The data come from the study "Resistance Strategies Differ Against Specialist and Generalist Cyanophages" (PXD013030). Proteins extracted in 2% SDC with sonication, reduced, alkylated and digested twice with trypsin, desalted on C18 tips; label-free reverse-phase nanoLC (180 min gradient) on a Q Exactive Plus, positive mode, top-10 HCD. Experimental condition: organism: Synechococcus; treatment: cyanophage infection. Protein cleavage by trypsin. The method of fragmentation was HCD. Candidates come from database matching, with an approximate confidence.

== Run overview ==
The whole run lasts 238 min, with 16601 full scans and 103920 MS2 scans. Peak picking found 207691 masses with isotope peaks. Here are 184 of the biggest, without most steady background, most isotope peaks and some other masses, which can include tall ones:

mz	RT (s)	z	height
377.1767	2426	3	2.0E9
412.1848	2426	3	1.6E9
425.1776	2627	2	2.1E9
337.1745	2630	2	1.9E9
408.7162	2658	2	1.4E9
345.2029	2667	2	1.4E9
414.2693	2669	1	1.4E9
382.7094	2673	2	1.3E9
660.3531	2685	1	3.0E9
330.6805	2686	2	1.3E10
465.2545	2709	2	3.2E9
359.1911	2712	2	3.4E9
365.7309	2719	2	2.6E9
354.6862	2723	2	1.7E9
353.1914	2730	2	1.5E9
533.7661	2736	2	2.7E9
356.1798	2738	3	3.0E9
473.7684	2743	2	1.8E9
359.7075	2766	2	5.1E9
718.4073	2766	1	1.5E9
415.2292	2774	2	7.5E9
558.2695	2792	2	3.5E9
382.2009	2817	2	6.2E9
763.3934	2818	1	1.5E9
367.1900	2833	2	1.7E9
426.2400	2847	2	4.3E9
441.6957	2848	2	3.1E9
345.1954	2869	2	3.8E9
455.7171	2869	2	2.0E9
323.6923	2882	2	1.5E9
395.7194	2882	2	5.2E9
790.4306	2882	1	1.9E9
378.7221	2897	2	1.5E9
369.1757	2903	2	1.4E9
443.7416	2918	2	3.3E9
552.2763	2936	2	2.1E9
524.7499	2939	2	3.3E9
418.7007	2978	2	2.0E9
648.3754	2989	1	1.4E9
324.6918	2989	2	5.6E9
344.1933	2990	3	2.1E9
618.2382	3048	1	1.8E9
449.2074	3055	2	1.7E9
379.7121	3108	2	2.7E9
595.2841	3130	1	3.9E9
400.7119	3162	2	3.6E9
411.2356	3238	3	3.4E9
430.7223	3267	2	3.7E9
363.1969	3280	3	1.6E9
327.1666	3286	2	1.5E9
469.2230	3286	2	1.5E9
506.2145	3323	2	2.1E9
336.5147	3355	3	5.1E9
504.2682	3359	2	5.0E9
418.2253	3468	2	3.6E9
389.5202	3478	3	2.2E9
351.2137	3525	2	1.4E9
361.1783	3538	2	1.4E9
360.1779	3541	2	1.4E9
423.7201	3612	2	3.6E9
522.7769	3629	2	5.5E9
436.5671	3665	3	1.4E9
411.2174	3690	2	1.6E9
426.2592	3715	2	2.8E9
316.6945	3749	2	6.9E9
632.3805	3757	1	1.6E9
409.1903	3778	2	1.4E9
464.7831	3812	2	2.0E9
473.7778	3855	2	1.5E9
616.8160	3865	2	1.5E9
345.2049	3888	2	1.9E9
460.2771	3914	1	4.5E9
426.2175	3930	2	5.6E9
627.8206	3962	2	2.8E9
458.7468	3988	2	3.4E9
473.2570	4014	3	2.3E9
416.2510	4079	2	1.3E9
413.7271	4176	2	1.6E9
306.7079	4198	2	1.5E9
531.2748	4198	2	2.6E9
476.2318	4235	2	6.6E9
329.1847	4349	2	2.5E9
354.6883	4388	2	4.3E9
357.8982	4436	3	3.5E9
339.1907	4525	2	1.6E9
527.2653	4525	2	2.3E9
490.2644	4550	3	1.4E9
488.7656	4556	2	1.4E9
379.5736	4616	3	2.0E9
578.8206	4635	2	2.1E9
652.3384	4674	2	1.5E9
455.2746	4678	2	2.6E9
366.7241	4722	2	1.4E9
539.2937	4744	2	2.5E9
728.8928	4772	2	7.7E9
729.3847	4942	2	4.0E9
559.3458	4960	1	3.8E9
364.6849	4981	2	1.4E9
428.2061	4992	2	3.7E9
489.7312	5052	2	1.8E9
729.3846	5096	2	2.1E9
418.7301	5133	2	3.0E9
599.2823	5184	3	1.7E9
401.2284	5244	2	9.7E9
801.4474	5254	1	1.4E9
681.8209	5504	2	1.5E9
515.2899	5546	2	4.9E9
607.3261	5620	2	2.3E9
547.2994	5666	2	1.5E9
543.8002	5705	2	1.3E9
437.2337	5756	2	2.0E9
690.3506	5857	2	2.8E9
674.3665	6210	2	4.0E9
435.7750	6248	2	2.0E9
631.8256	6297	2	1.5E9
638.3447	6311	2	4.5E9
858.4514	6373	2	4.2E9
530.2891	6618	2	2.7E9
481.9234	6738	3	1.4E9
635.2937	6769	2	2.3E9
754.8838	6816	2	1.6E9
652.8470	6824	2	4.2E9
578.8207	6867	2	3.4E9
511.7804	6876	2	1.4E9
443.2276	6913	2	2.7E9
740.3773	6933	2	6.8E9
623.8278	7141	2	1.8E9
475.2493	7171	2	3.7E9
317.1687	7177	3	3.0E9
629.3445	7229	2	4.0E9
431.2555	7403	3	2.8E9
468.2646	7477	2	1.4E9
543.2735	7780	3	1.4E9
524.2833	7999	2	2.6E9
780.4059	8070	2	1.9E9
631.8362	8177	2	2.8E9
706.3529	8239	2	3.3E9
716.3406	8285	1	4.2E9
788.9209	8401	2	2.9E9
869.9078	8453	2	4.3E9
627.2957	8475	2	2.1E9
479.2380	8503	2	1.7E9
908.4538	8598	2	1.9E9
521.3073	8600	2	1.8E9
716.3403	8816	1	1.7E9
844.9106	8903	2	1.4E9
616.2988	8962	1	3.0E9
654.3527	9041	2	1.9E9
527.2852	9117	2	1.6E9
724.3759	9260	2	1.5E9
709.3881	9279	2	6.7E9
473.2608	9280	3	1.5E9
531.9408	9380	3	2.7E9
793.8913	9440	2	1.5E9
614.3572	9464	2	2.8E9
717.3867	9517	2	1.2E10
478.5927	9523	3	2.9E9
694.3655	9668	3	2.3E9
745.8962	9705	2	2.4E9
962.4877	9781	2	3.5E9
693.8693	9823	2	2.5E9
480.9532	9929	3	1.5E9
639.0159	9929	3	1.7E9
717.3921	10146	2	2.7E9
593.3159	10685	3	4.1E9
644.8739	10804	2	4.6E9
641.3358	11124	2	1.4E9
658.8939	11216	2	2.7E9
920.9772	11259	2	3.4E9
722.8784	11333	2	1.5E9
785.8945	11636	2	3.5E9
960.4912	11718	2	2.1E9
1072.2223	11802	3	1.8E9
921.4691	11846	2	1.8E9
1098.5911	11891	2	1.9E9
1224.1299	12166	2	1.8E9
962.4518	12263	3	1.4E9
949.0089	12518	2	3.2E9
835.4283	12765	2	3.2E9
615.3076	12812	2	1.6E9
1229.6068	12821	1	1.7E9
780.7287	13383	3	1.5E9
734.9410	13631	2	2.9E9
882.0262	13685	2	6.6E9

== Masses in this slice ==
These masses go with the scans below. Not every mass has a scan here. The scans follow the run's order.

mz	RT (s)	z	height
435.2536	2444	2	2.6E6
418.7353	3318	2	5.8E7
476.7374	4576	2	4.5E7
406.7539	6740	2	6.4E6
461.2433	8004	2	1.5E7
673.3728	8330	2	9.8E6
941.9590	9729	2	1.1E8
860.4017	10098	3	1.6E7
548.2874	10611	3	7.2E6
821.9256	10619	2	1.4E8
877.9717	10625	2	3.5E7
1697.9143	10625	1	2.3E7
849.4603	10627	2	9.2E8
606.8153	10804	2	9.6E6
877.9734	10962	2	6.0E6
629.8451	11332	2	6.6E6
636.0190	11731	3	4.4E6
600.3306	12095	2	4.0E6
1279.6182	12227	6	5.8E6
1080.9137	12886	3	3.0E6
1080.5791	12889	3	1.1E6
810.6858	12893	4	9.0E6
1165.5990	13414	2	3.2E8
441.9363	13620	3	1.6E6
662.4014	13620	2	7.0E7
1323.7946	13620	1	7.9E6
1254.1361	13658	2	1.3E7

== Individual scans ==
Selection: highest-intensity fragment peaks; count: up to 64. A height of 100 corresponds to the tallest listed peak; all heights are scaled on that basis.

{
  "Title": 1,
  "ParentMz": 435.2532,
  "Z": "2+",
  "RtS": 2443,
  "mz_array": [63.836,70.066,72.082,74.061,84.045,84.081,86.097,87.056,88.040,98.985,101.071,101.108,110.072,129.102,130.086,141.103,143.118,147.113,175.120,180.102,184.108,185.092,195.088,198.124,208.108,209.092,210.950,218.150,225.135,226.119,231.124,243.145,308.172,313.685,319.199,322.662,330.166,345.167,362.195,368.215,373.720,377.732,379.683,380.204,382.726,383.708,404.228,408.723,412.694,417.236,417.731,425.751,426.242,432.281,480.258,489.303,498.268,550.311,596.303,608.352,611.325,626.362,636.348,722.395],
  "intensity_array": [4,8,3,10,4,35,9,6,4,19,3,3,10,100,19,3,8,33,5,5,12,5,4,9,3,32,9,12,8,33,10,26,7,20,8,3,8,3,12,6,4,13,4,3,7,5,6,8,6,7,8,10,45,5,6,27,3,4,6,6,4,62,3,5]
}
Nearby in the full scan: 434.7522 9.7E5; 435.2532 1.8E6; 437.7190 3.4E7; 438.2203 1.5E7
Possible sequences: {"NKHGITAK picked at isotope +1": 0.90}
Annotation:
  129.10 y1-H2O
  626.36 y6
  426.24 p-NH3++
  84.08 imm K-NH3
  226.12 b2-NH3
  147.11 y1
  489.30 y5
  243.15 b2
  313.69 y6++
  130.09 y1-NH3
  377.73 y7++
  218.15 y2
  362.20 b3-H2O
  74.06 imm T
  425.75 p-H2O++
  110.07 imm H
  86.10 imm L/I
  319.20 y3
  225.14 b2-H2O
  308.17 internal-HGI
  608.35 y6-H2O
  87.06 a1
  722.40 b7
  432.28 y4
  195.09 internal-HG
  550.31 b5
  380.20 b3
  101.11 imm K

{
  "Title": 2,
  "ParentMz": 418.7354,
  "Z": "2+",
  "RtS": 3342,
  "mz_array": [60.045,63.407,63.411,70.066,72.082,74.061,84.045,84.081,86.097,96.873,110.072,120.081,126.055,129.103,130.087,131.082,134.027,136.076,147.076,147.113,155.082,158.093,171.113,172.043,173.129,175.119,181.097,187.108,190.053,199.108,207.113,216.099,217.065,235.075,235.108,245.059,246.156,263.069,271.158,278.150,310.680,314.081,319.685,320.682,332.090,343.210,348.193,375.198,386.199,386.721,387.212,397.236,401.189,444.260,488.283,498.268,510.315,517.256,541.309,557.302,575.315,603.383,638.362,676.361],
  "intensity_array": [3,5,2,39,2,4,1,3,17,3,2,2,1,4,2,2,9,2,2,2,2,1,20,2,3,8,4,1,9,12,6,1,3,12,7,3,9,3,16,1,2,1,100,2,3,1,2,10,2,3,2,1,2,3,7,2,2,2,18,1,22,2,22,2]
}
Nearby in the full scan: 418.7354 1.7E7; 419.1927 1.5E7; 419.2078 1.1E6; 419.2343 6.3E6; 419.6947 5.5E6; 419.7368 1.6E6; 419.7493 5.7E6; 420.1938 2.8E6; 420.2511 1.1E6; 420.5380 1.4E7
Possible sequences: {"PTPPTAPR": 0.95}
Annotation:
  319.69 y6++
  70.07 imm P
  638.36 y6
  171.11 a2
  541.31 y5
  271.16 y5++
  199.11 b2
  375.20 b4-H2O
  175.12 y1
  181.10 b2-H2O
  74.06 imm T
  444.26 y4
  310.68 y6-H2O++
  278.15 b3-H2O
  343.21 y3
  158.09 y1-NH3

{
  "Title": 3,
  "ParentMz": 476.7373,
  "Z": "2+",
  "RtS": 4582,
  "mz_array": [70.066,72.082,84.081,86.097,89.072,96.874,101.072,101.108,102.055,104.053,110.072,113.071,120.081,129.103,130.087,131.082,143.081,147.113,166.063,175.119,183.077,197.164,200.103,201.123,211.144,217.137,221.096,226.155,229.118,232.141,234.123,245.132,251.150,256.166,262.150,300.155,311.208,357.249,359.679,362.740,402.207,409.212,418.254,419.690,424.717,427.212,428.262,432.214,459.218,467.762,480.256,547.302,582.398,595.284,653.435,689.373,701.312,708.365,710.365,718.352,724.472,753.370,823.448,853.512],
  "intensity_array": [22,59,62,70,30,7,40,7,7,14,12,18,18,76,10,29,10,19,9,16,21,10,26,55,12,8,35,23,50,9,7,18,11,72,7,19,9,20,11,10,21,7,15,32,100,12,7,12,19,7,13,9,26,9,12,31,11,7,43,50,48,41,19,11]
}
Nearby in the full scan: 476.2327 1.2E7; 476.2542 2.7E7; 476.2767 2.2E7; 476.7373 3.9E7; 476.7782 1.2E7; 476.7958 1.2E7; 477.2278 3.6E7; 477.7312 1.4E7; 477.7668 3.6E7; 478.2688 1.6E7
Possible sequences: {"AQGGM(+15.99)FLGR": 0.90}
Annotation:
  86.10 imm L/I
  753.37 y7
  101.07 imm Q
  689.37 y7-CH4SO
  200.10 b2
  183.08 b2-NH3
  120.08 imm F
  175.12 y1
  104.05 imm M
  232.14 y2

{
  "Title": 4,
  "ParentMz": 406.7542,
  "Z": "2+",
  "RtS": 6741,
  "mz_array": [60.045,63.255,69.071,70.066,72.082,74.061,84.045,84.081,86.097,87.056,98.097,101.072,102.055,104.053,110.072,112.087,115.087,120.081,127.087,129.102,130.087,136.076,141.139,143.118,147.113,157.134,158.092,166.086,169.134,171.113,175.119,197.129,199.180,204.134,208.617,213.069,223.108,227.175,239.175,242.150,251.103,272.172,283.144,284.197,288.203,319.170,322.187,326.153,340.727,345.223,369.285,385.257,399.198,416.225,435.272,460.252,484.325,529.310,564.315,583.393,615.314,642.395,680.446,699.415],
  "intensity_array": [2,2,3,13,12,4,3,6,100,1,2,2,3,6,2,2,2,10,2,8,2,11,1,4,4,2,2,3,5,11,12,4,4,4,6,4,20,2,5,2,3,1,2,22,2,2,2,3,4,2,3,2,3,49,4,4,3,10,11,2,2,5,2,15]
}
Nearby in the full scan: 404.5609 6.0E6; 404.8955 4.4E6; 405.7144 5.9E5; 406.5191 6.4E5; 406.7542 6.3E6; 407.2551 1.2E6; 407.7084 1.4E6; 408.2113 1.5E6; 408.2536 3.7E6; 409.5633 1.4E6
Possible sequences: {"IGLLPGSR": 0.99}
Annotation:
  86.10 imm L/I
  416.23 y4
  284.20 b3
  699.42 y7
  70.07 imm P
  175.12 y1
  171.11 b2
  529.31 y5
  208.62 y4++
  642.40 y6
  199.18 internal-LL-CO
  143.12 a2
  399.20 y4-NH3
  227.18 internal-LL
  60.05 imm S
  112.09 imm R-NH3
  319.17 y3
  158.09 y1-NH3

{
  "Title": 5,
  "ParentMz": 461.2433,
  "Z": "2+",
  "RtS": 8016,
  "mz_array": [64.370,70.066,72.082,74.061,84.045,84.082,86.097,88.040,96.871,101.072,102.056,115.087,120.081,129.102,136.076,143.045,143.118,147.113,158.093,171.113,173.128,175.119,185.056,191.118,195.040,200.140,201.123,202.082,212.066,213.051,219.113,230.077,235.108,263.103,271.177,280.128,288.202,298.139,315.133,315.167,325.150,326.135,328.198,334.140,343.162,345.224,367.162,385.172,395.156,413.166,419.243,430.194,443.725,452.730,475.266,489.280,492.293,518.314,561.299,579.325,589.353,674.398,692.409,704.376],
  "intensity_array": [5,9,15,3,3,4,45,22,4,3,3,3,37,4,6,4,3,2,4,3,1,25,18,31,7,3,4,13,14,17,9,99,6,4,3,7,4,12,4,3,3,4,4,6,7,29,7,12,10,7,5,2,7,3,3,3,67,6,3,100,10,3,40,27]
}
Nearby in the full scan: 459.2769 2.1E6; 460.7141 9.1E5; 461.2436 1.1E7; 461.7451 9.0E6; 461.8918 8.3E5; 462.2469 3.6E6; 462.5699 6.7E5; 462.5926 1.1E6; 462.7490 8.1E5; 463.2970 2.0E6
Possible sequences: {"DNLSFGLR": 0.99}
Annotation:
  579.33 y5
  230.08 b2
  492.29 y4
  86.10 imm L/I
  692.41 y6
  120.08 imm F
  345.22 y3
  175.12 y1
  88.04 a1
  213.05 b2-NH3
  212.07 b2-H2O
  202.08 a2
  343.16 b3
  413.17 b4-NH3
  235.11 internal-SF
  201.12 internal-LS
  288.20 y2
  326.14 b3-NH3
  158.09 y1-NH3
  328.20 y3-NH3
  143.12 internal-GL-CO
  315.17 a3
  475.27 y4-NH3
  674.40 y6-H2O
  171.11 internal-GL
  271.18 y2-NH3
  452.73 p-NH3++
  325.15 b3-H2O
  430.19 b4
  173.13 internal-LS-CO

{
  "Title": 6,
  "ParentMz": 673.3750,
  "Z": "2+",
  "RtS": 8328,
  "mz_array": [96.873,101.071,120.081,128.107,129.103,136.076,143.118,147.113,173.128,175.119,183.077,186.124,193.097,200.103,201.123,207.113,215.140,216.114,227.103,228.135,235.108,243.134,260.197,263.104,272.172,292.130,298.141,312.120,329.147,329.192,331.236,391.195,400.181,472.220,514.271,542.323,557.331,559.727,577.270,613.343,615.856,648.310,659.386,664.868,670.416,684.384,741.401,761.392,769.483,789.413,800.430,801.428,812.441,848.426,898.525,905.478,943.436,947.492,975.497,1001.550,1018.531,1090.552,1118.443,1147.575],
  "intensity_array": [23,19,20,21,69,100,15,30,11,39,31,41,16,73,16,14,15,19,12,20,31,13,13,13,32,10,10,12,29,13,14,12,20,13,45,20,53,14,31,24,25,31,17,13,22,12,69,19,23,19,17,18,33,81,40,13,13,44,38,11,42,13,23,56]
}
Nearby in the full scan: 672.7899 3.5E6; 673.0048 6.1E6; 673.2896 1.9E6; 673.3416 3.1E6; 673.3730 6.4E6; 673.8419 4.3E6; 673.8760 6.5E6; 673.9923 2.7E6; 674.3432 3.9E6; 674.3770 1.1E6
Possible sequences: {"DFGKEVIPEALK": 0.99}
Annotation:
  129.10 y1-H2O
  557.33 y5
  898.53 y8
  235.11 a2
  577.27 b5
  147.11 y1
  615.86 y11++
  769.48 y7
  670.42 y6
  542.32 y10++
  120.08 imm F
  789.41 b7
  331.24 y3
  260.20 y2
  263.10 b2
  664.87 p-NH3++
  298.14 internal-PEA
  292.13 a3
Likely interfering peptide: IEDELGSQAVYAGAVGQGPR, charge 3, m/z 673.00; its peaks: y1 175.12, b2 243.13, y2 272.17, y3 329.19, y5 514.27, y6 613.34, y7 684.38, y8 741.40, y9 812.44, b9 943.44, y10 975.50

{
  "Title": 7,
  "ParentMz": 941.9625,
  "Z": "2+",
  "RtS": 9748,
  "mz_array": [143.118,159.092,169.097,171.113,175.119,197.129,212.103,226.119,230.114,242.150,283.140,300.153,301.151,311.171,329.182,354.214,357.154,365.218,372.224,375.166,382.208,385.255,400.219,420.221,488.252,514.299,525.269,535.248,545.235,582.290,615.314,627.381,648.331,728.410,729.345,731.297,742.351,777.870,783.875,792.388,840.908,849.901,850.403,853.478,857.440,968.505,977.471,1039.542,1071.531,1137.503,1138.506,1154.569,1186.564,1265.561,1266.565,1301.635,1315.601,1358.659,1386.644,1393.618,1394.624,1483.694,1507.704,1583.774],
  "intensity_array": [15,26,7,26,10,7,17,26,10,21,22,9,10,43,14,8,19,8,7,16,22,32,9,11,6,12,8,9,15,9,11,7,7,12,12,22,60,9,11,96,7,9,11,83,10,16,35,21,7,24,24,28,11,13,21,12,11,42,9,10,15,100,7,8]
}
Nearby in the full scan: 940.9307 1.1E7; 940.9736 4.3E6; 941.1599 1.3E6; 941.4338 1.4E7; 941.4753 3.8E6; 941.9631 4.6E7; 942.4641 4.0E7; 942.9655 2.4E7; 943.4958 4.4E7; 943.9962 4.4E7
Possible sequences: {"IADPQGFDADPELEPLR": 0.99}
Annotation:
  792.39 y14++
  853.48 y7
  1358.66 y12
  385.26 y3
  1154.57 y10
  283.14 internal-PQG
  1039.54 y9
  968.51 y8
  545.24 internal-PQGFD
  1301.64 y11
  514.30 y4
  850.40 y15++ iso1
  783.88 y14-NH3++
  175.12 y1
  300.15 b3
  849.90 y15++
  582.29 b6
  1583.77 y14
  525.27 b5
  627.38 y5
Likely interfering peptide: TSWLQQC(+57.02)PTMLDASSR, charge 2, m/z 940.94; its peaks: b3 375.17, y4 420.22, b4 488.25, y5 535.25, y6 648.33, y9 977.47, y10 1137.50, y11 1265.56, y12 1393.62

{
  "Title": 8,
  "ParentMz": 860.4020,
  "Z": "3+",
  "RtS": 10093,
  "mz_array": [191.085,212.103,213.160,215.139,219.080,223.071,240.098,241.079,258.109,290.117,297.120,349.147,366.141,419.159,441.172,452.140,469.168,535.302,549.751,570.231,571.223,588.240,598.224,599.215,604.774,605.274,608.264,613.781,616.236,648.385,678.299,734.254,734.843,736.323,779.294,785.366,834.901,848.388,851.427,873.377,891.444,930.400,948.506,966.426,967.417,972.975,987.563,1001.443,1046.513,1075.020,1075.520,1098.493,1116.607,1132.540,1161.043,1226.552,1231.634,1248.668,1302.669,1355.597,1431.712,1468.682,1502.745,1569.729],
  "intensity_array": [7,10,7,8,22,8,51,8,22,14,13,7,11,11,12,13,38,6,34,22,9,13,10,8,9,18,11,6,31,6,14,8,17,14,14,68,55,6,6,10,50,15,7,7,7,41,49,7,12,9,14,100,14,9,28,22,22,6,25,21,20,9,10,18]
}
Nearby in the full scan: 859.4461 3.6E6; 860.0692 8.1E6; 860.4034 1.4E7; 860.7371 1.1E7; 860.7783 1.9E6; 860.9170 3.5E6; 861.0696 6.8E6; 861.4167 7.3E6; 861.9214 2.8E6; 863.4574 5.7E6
Possible sequences: {"EQGN(+0.98)GFYLVTLEQPAGHQC(+57.02)LC(+57.02)R picked at isotope +1": 0.90}
Annotation:
  1098.49 y9
  785.37 y13++
  834.90 y14++
  240.10 b2-H2O
  891.44 y15++
  972.98 y16++
  469.17 b5-H2O
  549.75 y9++
  616.24 b6-H2O
  1161.04 y20++
  1226.55 y10
  258.11 b2
  1355.60 y11
  1569.73 y13
  734.84 y12++
  930.40 y7
  779.29 b7-H2O
  736.32 y5
  678.30 y11++
  1075.52 y18++ iso1
  297.12 b3-H2O
  1046.51 y17++
  608.26 y4
  873.38 y6
  1132.54 y19++
  1075.02 y18++
  1468.68 y12
  215.14 internal-TL
  1001.44 y8
  213.16 internal-LV
  613.78 y10++

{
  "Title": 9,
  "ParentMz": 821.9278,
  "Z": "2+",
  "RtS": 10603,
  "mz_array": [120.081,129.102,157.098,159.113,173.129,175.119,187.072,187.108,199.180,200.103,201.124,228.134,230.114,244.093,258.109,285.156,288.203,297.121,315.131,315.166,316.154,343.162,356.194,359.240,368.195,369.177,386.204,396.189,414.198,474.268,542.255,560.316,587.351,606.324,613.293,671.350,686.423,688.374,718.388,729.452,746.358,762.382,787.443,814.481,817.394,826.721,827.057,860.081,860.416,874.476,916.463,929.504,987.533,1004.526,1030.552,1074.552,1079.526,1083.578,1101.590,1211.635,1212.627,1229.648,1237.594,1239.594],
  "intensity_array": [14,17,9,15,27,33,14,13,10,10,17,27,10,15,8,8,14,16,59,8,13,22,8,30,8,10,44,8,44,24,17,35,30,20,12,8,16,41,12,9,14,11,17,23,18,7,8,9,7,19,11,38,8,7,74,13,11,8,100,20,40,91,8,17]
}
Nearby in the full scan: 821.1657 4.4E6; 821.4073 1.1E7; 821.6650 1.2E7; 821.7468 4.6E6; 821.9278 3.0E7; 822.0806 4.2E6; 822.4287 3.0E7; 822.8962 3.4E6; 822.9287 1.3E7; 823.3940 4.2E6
Possible sequences: {"ADAGVQATDQVLDALR": 0.99}
Annotation:
  1101.59 y10
  1229.65 y11
  1030.55 y9
  315.13 b4
  386.20 a5
  414.20 b5
  1212.63 y11-NH3
  929.50 y8
  175.12 y1
  587.35 y5
  359.24 y3
  228.13 internal-VQ
  474.27 y4
  814.48 y7
  343.16 internal-DQV
  606.32 y11-H2O++
  1211.64 y11-H2O
  542.26 b6
  129.10 internal-GV-CO
  297.12 b4-H2O
  686.42 y6
  244.09 internal-DQ
  288.20 y2
  187.07 b2
  613.29 b7
  200.10 internal-QA
  230.11 a3
  157.10 internal-GV
  1083.58 y10-H2O
  356.19 internal-AGVQ
  396.19 b5-H2O
  258.11 b3
  285.16 internal-GVQ

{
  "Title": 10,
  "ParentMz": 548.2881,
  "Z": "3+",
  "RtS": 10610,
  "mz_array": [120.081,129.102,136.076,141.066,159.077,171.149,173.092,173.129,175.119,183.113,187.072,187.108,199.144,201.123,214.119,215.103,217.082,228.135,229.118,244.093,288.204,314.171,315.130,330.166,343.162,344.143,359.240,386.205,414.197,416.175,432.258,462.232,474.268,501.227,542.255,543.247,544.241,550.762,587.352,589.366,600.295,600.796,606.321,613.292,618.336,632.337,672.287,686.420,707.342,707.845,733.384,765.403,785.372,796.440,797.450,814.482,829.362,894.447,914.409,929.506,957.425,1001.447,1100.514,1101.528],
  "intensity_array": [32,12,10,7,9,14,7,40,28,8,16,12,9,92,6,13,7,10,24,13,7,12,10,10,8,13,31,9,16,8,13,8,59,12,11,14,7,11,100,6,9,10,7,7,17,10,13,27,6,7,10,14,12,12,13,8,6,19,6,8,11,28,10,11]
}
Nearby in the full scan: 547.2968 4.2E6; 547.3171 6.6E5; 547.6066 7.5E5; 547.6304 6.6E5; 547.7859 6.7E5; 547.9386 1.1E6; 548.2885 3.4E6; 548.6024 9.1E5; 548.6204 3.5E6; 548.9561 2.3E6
The same neutral mass as scan 9, at another charge and at about the same time. Shared peaks include that scan's y1, y2, y3, y4, y5, y6, y7 and y8.
Possible sequences: {"ADAGVQATDQVLDALR": 0.99}
Annotation:
  587.35 y5
  474.27 y4
  359.24 y3
  175.12 y1
  686.42 y6
  187.07 b2
  414.20 b5
  797.45 y7-NH3
  244.09 internal-DAG
  957.43 b10
  542.26 b6
  315.13 b4
  228.14 internal-AGV
  159.08 a2
  386.21 a5
  343.16 internal-DQV
  416.18 internal-QATD
  929.51 y8
  814.48 y7
  288.20 y2
  606.32 y11-H2O++
  613.29 b7
  829.36 b9

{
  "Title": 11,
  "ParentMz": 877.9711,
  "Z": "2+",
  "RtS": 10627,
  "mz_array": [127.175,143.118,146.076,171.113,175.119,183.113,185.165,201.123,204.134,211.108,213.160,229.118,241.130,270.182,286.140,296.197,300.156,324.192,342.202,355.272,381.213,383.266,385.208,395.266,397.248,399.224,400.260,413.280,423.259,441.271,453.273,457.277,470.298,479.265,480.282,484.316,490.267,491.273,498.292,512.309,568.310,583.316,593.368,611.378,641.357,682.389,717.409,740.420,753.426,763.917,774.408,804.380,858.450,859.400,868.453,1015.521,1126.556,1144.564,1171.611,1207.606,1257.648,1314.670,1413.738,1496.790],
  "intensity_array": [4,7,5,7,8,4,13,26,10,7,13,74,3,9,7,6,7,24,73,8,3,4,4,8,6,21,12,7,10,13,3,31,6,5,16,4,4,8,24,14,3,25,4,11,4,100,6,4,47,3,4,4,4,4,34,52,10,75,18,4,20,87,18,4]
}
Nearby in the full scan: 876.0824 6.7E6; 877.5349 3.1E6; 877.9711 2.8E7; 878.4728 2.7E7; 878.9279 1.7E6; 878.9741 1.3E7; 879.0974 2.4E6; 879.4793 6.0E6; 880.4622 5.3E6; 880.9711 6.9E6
Possible sequences: no reliable match

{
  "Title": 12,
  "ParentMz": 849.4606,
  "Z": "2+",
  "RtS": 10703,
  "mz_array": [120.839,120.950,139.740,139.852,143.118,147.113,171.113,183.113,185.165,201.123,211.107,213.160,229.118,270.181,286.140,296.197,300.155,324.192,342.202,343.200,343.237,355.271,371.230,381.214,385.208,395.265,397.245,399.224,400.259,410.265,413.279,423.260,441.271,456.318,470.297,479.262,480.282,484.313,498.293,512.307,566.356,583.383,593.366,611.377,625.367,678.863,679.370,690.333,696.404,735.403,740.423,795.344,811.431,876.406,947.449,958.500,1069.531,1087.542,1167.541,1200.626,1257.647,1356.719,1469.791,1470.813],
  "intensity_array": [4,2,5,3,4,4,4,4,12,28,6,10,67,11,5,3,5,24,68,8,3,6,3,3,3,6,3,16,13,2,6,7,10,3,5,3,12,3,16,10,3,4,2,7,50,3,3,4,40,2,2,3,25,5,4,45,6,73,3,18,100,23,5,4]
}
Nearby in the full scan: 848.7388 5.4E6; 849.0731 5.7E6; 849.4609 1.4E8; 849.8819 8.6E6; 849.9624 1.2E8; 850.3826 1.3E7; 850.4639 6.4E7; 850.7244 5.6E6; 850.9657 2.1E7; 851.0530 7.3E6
Possible sequences: {"EVLVGIEFDAPQGPVK": 0.99}
Annotation:
  1257.65 y12
  1087.54 y10
  342.20 b3
  229.12 b2
  625.37 y6
  958.50 y9
  696.40 y7
  201.12 a2
  811.43 y8
  324.19 b3-H2O
  1356.72 y13
  1200.63 y11
  399.22 internal-VGIE
  498.29 b5
  400.26 y4
  185.17 internal-VL-CO
  480.28 b5-H2O
  270.18 internal-LVG
  213.16 internal-VL
  441.27 b4
  611.38 b6
  423.26 b4-H2O
  413.28 a4
  211.11 b2-H2O
  1069.53 y10-H2O
  300.16 internal-GIE
  470.30 a5
  1469.79 y14
  147.11 y1
  583.38 a6
  171.11 internal-GI
  143.12 internal-GI-CO
  343.24 y3
  679.37 y13++ iso1
  678.86 y13++
  479.26 internal-PQGPV
  735.40 y14++
  740.42 b7
  593.37 b6-H2O

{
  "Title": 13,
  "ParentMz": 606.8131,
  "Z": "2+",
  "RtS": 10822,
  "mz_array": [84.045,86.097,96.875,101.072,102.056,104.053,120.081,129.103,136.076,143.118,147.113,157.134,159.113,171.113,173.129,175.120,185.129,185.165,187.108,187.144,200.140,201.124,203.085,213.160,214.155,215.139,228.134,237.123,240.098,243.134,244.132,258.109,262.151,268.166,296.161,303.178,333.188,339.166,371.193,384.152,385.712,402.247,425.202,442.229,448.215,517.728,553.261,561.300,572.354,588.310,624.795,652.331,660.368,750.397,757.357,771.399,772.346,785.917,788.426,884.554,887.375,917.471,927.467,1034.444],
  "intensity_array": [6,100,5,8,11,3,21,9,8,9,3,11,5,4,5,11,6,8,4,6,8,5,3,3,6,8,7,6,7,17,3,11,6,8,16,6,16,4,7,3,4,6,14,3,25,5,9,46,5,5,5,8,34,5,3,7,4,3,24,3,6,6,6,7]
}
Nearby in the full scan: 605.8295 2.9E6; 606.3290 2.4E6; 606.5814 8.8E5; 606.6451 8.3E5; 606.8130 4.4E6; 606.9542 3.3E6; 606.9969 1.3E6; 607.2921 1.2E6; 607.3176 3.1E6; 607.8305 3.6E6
Possible sequences: {"(-17.03)-QALEQVLDASR": 0.99}
Annotation:
  86.10 imm L/I
  561.30 y5
  660.37 y6
  448.22 y4
  788.43 y7
  243.13 internal-LE
  333.19 y3
  296.16 b3
  425.20 b4
  175.12 y1
  157.13 internal-AL-CO
  258.11 internal-EQ
  102.06 imm E
  553.26 b5
  268.17 a3
  652.33 b6
  185.17 internal-VL-CO
  200.14 internal-QV-CO
  101.07 imm Q
  215.14 internal-LE-CO
  240.10 internal-EQ-H2O
  371.19 internal-LEQ
  228.13 internal-QV
  771.40 y7-NH3
  262.15 y2
  185.13 internal-AL
  84.05 a1
  917.47 y8
  385.71 y7-H2O++
  213.16 internal-VL
  442.23 internal-ALEQ

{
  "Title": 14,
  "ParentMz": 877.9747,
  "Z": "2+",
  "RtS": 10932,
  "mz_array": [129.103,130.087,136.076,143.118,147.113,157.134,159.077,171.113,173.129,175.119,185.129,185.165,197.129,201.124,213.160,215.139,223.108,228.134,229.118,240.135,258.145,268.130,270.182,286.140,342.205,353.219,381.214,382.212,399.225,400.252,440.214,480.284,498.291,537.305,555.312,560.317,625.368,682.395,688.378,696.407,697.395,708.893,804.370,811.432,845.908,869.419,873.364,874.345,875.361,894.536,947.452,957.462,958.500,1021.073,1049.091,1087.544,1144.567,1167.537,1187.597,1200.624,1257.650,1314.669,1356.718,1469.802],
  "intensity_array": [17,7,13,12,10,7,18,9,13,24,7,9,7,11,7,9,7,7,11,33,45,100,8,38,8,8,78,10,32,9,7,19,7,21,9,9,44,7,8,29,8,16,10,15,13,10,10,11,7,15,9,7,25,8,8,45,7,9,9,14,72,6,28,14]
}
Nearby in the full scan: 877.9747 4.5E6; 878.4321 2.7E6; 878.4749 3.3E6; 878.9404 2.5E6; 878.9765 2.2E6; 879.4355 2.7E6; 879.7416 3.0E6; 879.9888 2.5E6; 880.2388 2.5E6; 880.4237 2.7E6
Possible sequences: {"E(+57.02)VLVGIEFDAPQGPVK": 0.50, "(+57.02)-EVLVGIEFDAPQGPVK": 0.05}
Same sequence; the site is what is uncertain.
Annotation (best match):
  268.13 b2-H2O
  381.21 b3-H2O
  1257.65 y12
  258.15 a2
  1087.54 y10
  625.37 y6
  286.14 b2
  399.23 b3
  696.41 y7
  1356.72 y13
  958.50 y9
  537.31 b5-H2O
  480.28 b4-H2O
  159.08 a1
  129.10 y1-H2O
  811.43 y8
  1200.62 y11
  1469.80 y14
  143.12 internal-GI-CO
  147.11 y1
  185.17 internal-VL-CO
  400.25 y4
  171.11 internal-GI
  555.31 b5
  270.18 internal-LVG
  213.16 internal-VL
  197.13 internal-PV
  498.29 b4
  130.09 y1-NH3

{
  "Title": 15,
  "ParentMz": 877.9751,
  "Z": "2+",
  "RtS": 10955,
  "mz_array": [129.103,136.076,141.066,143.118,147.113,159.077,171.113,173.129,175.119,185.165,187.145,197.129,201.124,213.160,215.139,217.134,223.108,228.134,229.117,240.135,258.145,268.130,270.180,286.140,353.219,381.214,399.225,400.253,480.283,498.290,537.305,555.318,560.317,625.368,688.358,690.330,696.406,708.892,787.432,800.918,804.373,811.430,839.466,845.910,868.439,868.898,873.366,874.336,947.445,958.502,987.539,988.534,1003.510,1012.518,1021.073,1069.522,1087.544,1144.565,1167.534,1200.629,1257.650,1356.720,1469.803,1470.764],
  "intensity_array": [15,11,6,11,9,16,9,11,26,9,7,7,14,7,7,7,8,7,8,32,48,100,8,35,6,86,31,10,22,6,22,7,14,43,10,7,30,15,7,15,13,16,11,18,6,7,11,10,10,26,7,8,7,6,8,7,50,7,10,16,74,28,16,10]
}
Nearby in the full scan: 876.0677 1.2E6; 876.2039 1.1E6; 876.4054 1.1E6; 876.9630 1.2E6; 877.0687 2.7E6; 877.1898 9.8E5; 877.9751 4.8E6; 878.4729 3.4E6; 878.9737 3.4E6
Possible sequences: {"E(+57.02)VLVGIEFDAPQGPVK": 0.50, "(+57.02)-EVLVGIEFDAPQGPVK": 0.05}
Same sequence; the site is what is uncertain.
Annotation (best match):
  268.13 b2-H2O
  381.21 b3-H2O
  1257.65 y12
  1087.54 y10
  258.15 a2
  625.37 y6
  286.14 b2
  399.23 b3
  696.41 y7
  1356.72 y13
  958.50 y9
  537.31 b5-H2O
  480.28 b4-H2O
  811.43 y8
  159.08 a1
  1469.80 y14
  1200.63 y11
  129.10 y1-H2O
  143.12 internal-GI-CO
  400.25 y4
  147.11 y1
  185.17 internal-VL-CO
  171.11 internal-GI
  270.18 internal-LVG
  555.32 b5
  213.16 internal-VL
  197.13 internal-PV
  498.29 b4

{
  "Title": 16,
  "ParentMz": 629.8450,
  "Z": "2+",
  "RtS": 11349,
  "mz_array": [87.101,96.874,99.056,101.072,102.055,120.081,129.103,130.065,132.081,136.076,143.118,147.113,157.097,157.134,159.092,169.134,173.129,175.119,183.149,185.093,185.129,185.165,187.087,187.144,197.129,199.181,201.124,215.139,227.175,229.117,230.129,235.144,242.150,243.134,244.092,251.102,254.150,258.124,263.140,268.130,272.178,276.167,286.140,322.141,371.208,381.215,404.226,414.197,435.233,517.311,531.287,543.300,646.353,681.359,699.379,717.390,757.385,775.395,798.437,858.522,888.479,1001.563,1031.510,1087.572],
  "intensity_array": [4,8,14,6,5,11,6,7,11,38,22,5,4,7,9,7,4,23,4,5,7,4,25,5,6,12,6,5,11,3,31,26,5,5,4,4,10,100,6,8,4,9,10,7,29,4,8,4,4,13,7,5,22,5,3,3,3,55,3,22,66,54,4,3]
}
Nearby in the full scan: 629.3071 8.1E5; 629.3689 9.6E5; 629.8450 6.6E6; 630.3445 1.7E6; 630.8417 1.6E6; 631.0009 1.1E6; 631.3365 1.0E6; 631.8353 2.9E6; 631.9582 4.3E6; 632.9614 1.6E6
Possible sequences: {"AWLLEELQTR": 0.99}
Annotation:
  258.12 b2
  888.48 y7
  775.40 y6
  1001.56 y8
  230.13 a2
  371.21 b3
  175.12 y1
  646.35 y5
  517.31 y4
  199.18 internal-LL-CO
  227.18 internal-LL
  276.17 y2
  159.09 imm W
  404.23 y3
  101.07 imm Q
  243.13 internal-LE
  242.15 internal-LQ
  215.14 internal-LE-CO
  102.06 imm E
  757.39 y6-H2O

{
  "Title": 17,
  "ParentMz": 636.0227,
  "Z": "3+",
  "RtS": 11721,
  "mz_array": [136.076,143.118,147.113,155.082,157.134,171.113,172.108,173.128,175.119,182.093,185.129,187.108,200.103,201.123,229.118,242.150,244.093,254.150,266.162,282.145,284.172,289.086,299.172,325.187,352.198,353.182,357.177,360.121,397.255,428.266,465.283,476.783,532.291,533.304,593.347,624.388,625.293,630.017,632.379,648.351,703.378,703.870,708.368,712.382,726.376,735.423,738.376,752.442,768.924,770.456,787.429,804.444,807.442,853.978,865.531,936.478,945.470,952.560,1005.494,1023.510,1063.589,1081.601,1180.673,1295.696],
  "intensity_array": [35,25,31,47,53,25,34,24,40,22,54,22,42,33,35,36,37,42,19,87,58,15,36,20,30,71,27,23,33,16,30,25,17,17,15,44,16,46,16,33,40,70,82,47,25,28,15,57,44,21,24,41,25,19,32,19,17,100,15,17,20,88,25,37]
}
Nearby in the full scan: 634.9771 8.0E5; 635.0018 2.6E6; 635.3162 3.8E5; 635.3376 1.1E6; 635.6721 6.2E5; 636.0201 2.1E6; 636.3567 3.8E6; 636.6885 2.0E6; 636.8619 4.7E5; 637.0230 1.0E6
Possible sequences: {"QAVALQDVESLQNLLHK": 0.90}
Annotation:
  952.56 y8
  1081.60 y9
  282.15 b3-NH3
  708.37 b7-H2O
  353.18 b4-NH3
  703.87 y12-NH3++
  284.17 y2
  752.44 y6
  185.13 internal-AL
  157.13 internal-AL-CO
  712.38 y12++
  630.02 p-H2O+++
  624.39 y5
  768.92 y13++
  200.10 b2
  804.44 y14++
  703.38 y12-H2O++
  1295.70 y11
  244.09 internal-QD
  299.17 b3
  242.15 internal-LQ
  229.12 internal-VE
  172.11 a2
  397.26 y3
  648.35 y11++
  201.12 internal-SL
  865.53 y7
  147.11 y1
  465.28 b5-H2O
  352.20 b4-H2O
  735.42 y6-NH3
  357.18 internal-LQD
  726.38 b7
  476.78 y8++
  171.11 internal-AV
  807.44 b8-H2O
  143.12 internal-AV-CO
  1180.67 y10
  173.13 internal-SL-CO
  182.09 b2-H2O
  1063.59 y9-H2O
  936.48 b9-H2O
  266.16 y2-H2O
  853.98 y15++
  1023.51 b10-H2O
  593.35 b6-H2O

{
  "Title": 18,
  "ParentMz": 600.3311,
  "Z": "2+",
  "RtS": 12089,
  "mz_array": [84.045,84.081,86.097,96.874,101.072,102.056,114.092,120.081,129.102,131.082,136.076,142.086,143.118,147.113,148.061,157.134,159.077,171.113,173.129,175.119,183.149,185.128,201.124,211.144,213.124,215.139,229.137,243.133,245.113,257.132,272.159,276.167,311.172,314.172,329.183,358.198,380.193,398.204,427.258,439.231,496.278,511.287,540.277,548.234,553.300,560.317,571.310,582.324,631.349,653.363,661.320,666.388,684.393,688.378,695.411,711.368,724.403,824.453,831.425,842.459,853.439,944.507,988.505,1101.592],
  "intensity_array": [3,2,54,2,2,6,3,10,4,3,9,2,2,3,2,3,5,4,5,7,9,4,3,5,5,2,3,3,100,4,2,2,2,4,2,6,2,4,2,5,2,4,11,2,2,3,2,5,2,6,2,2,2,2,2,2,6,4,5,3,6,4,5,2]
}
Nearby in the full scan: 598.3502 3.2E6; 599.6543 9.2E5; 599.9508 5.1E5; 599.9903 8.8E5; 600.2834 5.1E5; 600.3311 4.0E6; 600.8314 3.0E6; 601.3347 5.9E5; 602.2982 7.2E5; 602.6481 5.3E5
Possible sequences: {"SALGSIALELPE": 0.99}
Annotation:
  245.11 y2
  86.10 imm L/I
  183.15 internal-LP-CO
  102.06 imm E
  358.20 y3
  173.13 internal-SI-CO
  159.08 b2
  582.32 b7-H2O
  211.14 internal-LP
  171.11 internal-LG
  824.45 b9-H2O
  185.13 internal-AL
  511.29 b6-H2O
  398.20 b5-H2O
  314.17 internal-ALE
  842.46 b9
  84.05 imm E-H2O
  157.13 internal-AL-CO
  243.13 internal-LE
  201.12 internal-SI
  131.08 a2
  695.41 b8-H2O
  215.14 internal-LE-CO
  329.18 b4
  427.26 internal-IALE
  272.16 b3
  311.17 b4-H2O
  148.06 y1
  143.12 internal-LG-CO

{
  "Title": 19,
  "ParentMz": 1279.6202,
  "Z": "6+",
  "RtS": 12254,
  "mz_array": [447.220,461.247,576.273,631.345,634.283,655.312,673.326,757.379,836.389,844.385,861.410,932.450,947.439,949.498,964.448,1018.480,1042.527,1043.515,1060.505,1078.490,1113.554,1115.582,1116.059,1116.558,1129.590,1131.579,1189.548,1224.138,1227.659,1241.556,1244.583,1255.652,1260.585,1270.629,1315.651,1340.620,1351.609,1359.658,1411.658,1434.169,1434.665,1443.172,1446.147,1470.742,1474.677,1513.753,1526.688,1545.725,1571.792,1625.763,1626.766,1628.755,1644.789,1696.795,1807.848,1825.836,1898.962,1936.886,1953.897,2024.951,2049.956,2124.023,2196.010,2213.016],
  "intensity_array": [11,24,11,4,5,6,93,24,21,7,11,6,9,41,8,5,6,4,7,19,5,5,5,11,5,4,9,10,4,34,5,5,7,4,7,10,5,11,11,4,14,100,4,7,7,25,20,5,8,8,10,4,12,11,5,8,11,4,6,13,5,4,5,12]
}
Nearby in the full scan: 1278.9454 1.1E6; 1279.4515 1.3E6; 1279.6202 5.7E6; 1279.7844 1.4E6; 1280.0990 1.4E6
Possible sequences: unidentified

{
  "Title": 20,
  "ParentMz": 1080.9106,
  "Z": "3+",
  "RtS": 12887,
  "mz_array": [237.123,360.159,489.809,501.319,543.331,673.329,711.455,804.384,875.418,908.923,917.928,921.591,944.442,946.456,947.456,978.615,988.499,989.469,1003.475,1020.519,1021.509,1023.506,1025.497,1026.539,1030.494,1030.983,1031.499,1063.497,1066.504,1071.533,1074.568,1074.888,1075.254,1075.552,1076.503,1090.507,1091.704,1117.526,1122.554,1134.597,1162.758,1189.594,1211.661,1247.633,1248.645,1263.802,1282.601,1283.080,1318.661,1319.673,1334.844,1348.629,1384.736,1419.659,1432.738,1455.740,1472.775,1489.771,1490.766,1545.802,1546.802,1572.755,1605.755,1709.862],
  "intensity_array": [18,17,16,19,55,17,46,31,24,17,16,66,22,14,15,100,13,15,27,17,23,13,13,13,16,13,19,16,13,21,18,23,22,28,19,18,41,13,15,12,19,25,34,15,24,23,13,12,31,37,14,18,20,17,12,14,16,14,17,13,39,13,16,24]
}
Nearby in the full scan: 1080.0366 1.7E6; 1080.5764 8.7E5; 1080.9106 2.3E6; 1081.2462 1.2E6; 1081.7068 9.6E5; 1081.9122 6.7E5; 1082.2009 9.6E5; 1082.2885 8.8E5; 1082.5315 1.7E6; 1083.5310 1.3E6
Possible sequences: {"MLDLSC(+57.02)DKIIETADQTAATAIGPIPLPTKR picked at isotope +1": 0.85}
Annotation:
  978.62 y9
  921.59 y8
  711.46 y6
  1091.70 y10
  1319.67 b11 iso1
  1318.66 b11
  1189.59 b10
  1263.80 y12
  1074.89 p-NH3+++
  944.44 b17-H2O++
  1076.50 b9
  501.32 y4
  1074.57 p-H2O+++
  1419.66 b12
  360.16 b3
  908.92 b16-H2O++
  489.81 y9++
  1030.49 b19-H2O++
  917.93 b16++
  1605.76 b14
  1122.55 b21-H2O++
  1489.77 y28-NH3++
  1066.50 b20-NH3++
  1030.98 b19-NH3++
  1545.80 y29-H2O++

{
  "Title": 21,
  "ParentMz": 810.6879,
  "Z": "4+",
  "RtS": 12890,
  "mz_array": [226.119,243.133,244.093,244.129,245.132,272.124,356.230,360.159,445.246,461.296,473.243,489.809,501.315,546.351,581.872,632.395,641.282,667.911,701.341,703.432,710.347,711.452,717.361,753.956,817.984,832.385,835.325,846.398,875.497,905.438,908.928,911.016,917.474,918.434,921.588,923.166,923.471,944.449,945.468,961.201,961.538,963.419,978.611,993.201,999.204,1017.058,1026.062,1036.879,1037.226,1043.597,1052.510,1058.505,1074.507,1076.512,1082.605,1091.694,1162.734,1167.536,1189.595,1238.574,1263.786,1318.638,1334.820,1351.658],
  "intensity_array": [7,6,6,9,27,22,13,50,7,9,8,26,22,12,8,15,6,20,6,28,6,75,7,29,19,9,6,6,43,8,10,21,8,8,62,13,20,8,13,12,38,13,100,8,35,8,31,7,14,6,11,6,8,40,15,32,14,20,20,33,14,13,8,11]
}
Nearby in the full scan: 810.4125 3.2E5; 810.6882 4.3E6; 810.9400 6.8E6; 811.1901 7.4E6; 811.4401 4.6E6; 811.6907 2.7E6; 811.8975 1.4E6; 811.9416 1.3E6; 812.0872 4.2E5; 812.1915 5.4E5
Possible sequences: {"MLDLSC(+57.02)DKIIETADQTAATAIGPIPLPTKR": 0.90}
Annotation:
  978.61 y9
  711.45 y6
  921.59 y8
  360.16 b3
  875.50 y17++
  1076.51 b9
  961.54 y19++
  999.20 y28+++
  1091.69 y10
  1026.06 y20++
  753.96 y15++
  703.43 y14++
  245.13 b2
  489.81 y9++
  501.32 y4
  911.02 y18++
  667.91 y13++
  1189.60 b10
  817.98 y16++
  1082.61 y21++
  632.40 y12++
  1162.73 y11
  1263.79 y12
  923.17 y26+++
  356.23 y6++
  1318.64 b11
  546.35 y10++
  908.93 b16-H2O++
  461.30 y8++
  244.13 internal-DK
  581.87 y11++
  1334.82 y13
  1017.06 y20-H2O++
  944.45 b17-H2O++
  473.24 b4
  445.25 a4
  243.13 internal-IE
  244.09 internal-DQ
  701.34 b12-H2O++
  710.35 b12++
  1058.51 b9-H2O
  835.33 b7

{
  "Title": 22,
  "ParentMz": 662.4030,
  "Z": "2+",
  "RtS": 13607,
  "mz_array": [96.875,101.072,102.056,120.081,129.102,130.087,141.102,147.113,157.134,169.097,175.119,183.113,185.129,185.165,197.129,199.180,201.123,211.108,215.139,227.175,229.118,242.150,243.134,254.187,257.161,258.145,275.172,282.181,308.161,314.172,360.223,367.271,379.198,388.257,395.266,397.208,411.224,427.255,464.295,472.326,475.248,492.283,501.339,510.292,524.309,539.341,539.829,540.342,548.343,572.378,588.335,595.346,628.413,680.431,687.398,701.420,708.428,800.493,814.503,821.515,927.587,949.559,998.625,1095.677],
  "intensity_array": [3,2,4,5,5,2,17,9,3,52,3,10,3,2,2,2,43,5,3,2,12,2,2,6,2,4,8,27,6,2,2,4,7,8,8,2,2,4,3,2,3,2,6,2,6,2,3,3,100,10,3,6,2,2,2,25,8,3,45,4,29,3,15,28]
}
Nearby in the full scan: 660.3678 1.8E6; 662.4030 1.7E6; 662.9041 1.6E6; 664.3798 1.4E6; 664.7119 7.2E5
Possible sequences: {"EVPAILEALLQK": 0.90}
Annotation:
  548.34 y10++
  169.10 internal-PA
  814.50 y7
  201.12 a2
  927.59 y8
  1095.68 y10
  282.18 internal-PAI
  701.42 y6
  141.10 internal-PA-CO
  998.63 y9
  229.12 b2
  572.38 y5
  147.11 y1
  275.17 y2
  388.26 y3
  395.27 internal-PAIL
  379.20 b4-H2O
  595.35 internal-PAILEA
  501.34 y4
  308.16 b3-H2O
  524.31 internal-PAILE
  211.11 b2-H2O
  129.10 y1-H2O
  258.15 y2-NH3
  102.06 a1
  427.26 internal-AILE
  185.13 internal-AI
  215.14 internal-LE-CO
  464.30 y8++
  157.13 internal-AI-CO
  539.83 y10-NH3++
  492.28 b5-H2O
  539.34 y10-H2O++
  314.17 internal-LEA
  130.09 y1-NH3
  257.16 y2-H2O
  242.15 internal-LQ
  101.07 imm Q
  243.13 internal-LE
  397.21 b4
  199.18 internal-IL-CO
  197.13 internal-VP
  227.18 internal-IL
  510.29 b5

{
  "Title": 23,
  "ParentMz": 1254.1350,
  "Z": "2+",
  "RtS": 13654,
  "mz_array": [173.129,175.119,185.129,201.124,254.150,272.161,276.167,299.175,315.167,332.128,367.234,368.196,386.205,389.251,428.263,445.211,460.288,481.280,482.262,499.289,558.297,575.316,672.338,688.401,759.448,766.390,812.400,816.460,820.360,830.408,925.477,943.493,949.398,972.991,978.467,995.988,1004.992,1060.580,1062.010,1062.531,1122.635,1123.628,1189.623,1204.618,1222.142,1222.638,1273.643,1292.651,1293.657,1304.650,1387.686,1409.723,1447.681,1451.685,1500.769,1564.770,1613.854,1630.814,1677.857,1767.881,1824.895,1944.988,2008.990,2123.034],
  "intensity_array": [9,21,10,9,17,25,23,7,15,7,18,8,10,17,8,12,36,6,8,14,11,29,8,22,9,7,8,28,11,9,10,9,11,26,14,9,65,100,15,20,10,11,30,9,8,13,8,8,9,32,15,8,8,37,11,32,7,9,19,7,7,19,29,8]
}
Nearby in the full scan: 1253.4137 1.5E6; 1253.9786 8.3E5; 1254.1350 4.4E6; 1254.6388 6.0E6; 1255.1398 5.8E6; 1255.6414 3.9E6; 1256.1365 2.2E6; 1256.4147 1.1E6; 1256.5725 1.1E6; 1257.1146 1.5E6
Possible sequences: {"ALSINPSM(+15.99)LLM(+15.99)DEPFGALDALTR": 0.99}
Annotation:
  1060.58 y10
  1004.99 y18++
  1451.69 y13
  460.29 y4
  1304.65 y12
  1564.77 y14
  1189.62 y11
  575.32 y5
  2008.99 y18
  816.46 y8
  972.99 y18-CH4SO++
  272.16 b3
  276.17 y2
  688.40 y6
  175.12 y1
  1944.99 y18-CH4SO
  1677.86 y15
  367.23 b4-H2O
  254.15 b3-H2O
  389.25 y3
  1062.01 y19++
  1387.69 y13-CH4SO
  315.17 internal-SIN
  499.29 b5
  445.21 internal-PSM(+15.99)L
  1500.77 y14-CH4SO
  558.30 internal-PSM(+15.99)LL
  185.13 b2
  925.48 b9-H2O
  201.12 internal-LS
  943.49 b9
  995.99 y18-H2O++
  830.41 b8
  173.13 internal-LS-CO
  482.26 b5-NH3
  2123.03 y19
  812.40 b8-H2O
  1447.68 b13
  332.13 internal-PSM(+15.99)
  1824.90 y16
  1613.85 y15-CH4SO
  481.28 b5-H2O

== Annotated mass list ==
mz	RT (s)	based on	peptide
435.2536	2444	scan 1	NKHGITAK picked at isotope +1
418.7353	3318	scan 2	PTPPTAPR
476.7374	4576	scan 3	AQGGM(+15.99)FLGR
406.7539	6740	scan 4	IGLLPGSR
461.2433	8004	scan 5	DNLSFGLR
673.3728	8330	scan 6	DFGKEVIPEALK
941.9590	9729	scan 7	IADPQGFDADPELEPLR
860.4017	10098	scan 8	EQGN(+0.98)GFYLVTLEQPAGHQC(+57.02)LC(+57.02)R picked at isotope +1
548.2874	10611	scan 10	ADAGVQATDQVLDALR
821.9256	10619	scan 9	ADAGVQATDQVLDALR
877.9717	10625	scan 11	unknown
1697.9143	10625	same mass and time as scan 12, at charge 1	EVLVGIEFDAPQGPVK
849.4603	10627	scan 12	EVLVGIEFDAPQGPVK
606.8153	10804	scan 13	(-17.03)-QALEQVLDASR
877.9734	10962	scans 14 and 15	E(+57.02)VLVGIEFDAPQGPVK (only a guess)
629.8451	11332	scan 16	AWLLEELQTR
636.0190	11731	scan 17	QAVALQDVESLQNLLHK
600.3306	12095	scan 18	SALGSIALELPE
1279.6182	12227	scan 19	unknown
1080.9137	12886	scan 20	MLDLSC(+57.02)DKIIETADQTAATAIGPIPLPTKR picked at isotope +1
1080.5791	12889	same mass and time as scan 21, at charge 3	MLDLSC(+57.02)DKIIETADQTAATAIGPIPLPTKR
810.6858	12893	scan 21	MLDLSC(+57.02)DKIIETADQTAATAIGPIPLPTKR
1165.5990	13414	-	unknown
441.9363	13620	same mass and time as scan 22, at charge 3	EVPAILEALLQK
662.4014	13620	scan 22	EVPAILEALLQK
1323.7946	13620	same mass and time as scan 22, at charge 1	EVPAILEALLQK
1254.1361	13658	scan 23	ALSINPSM(+15.99)LLM(+15.99)DEPFGALDALTR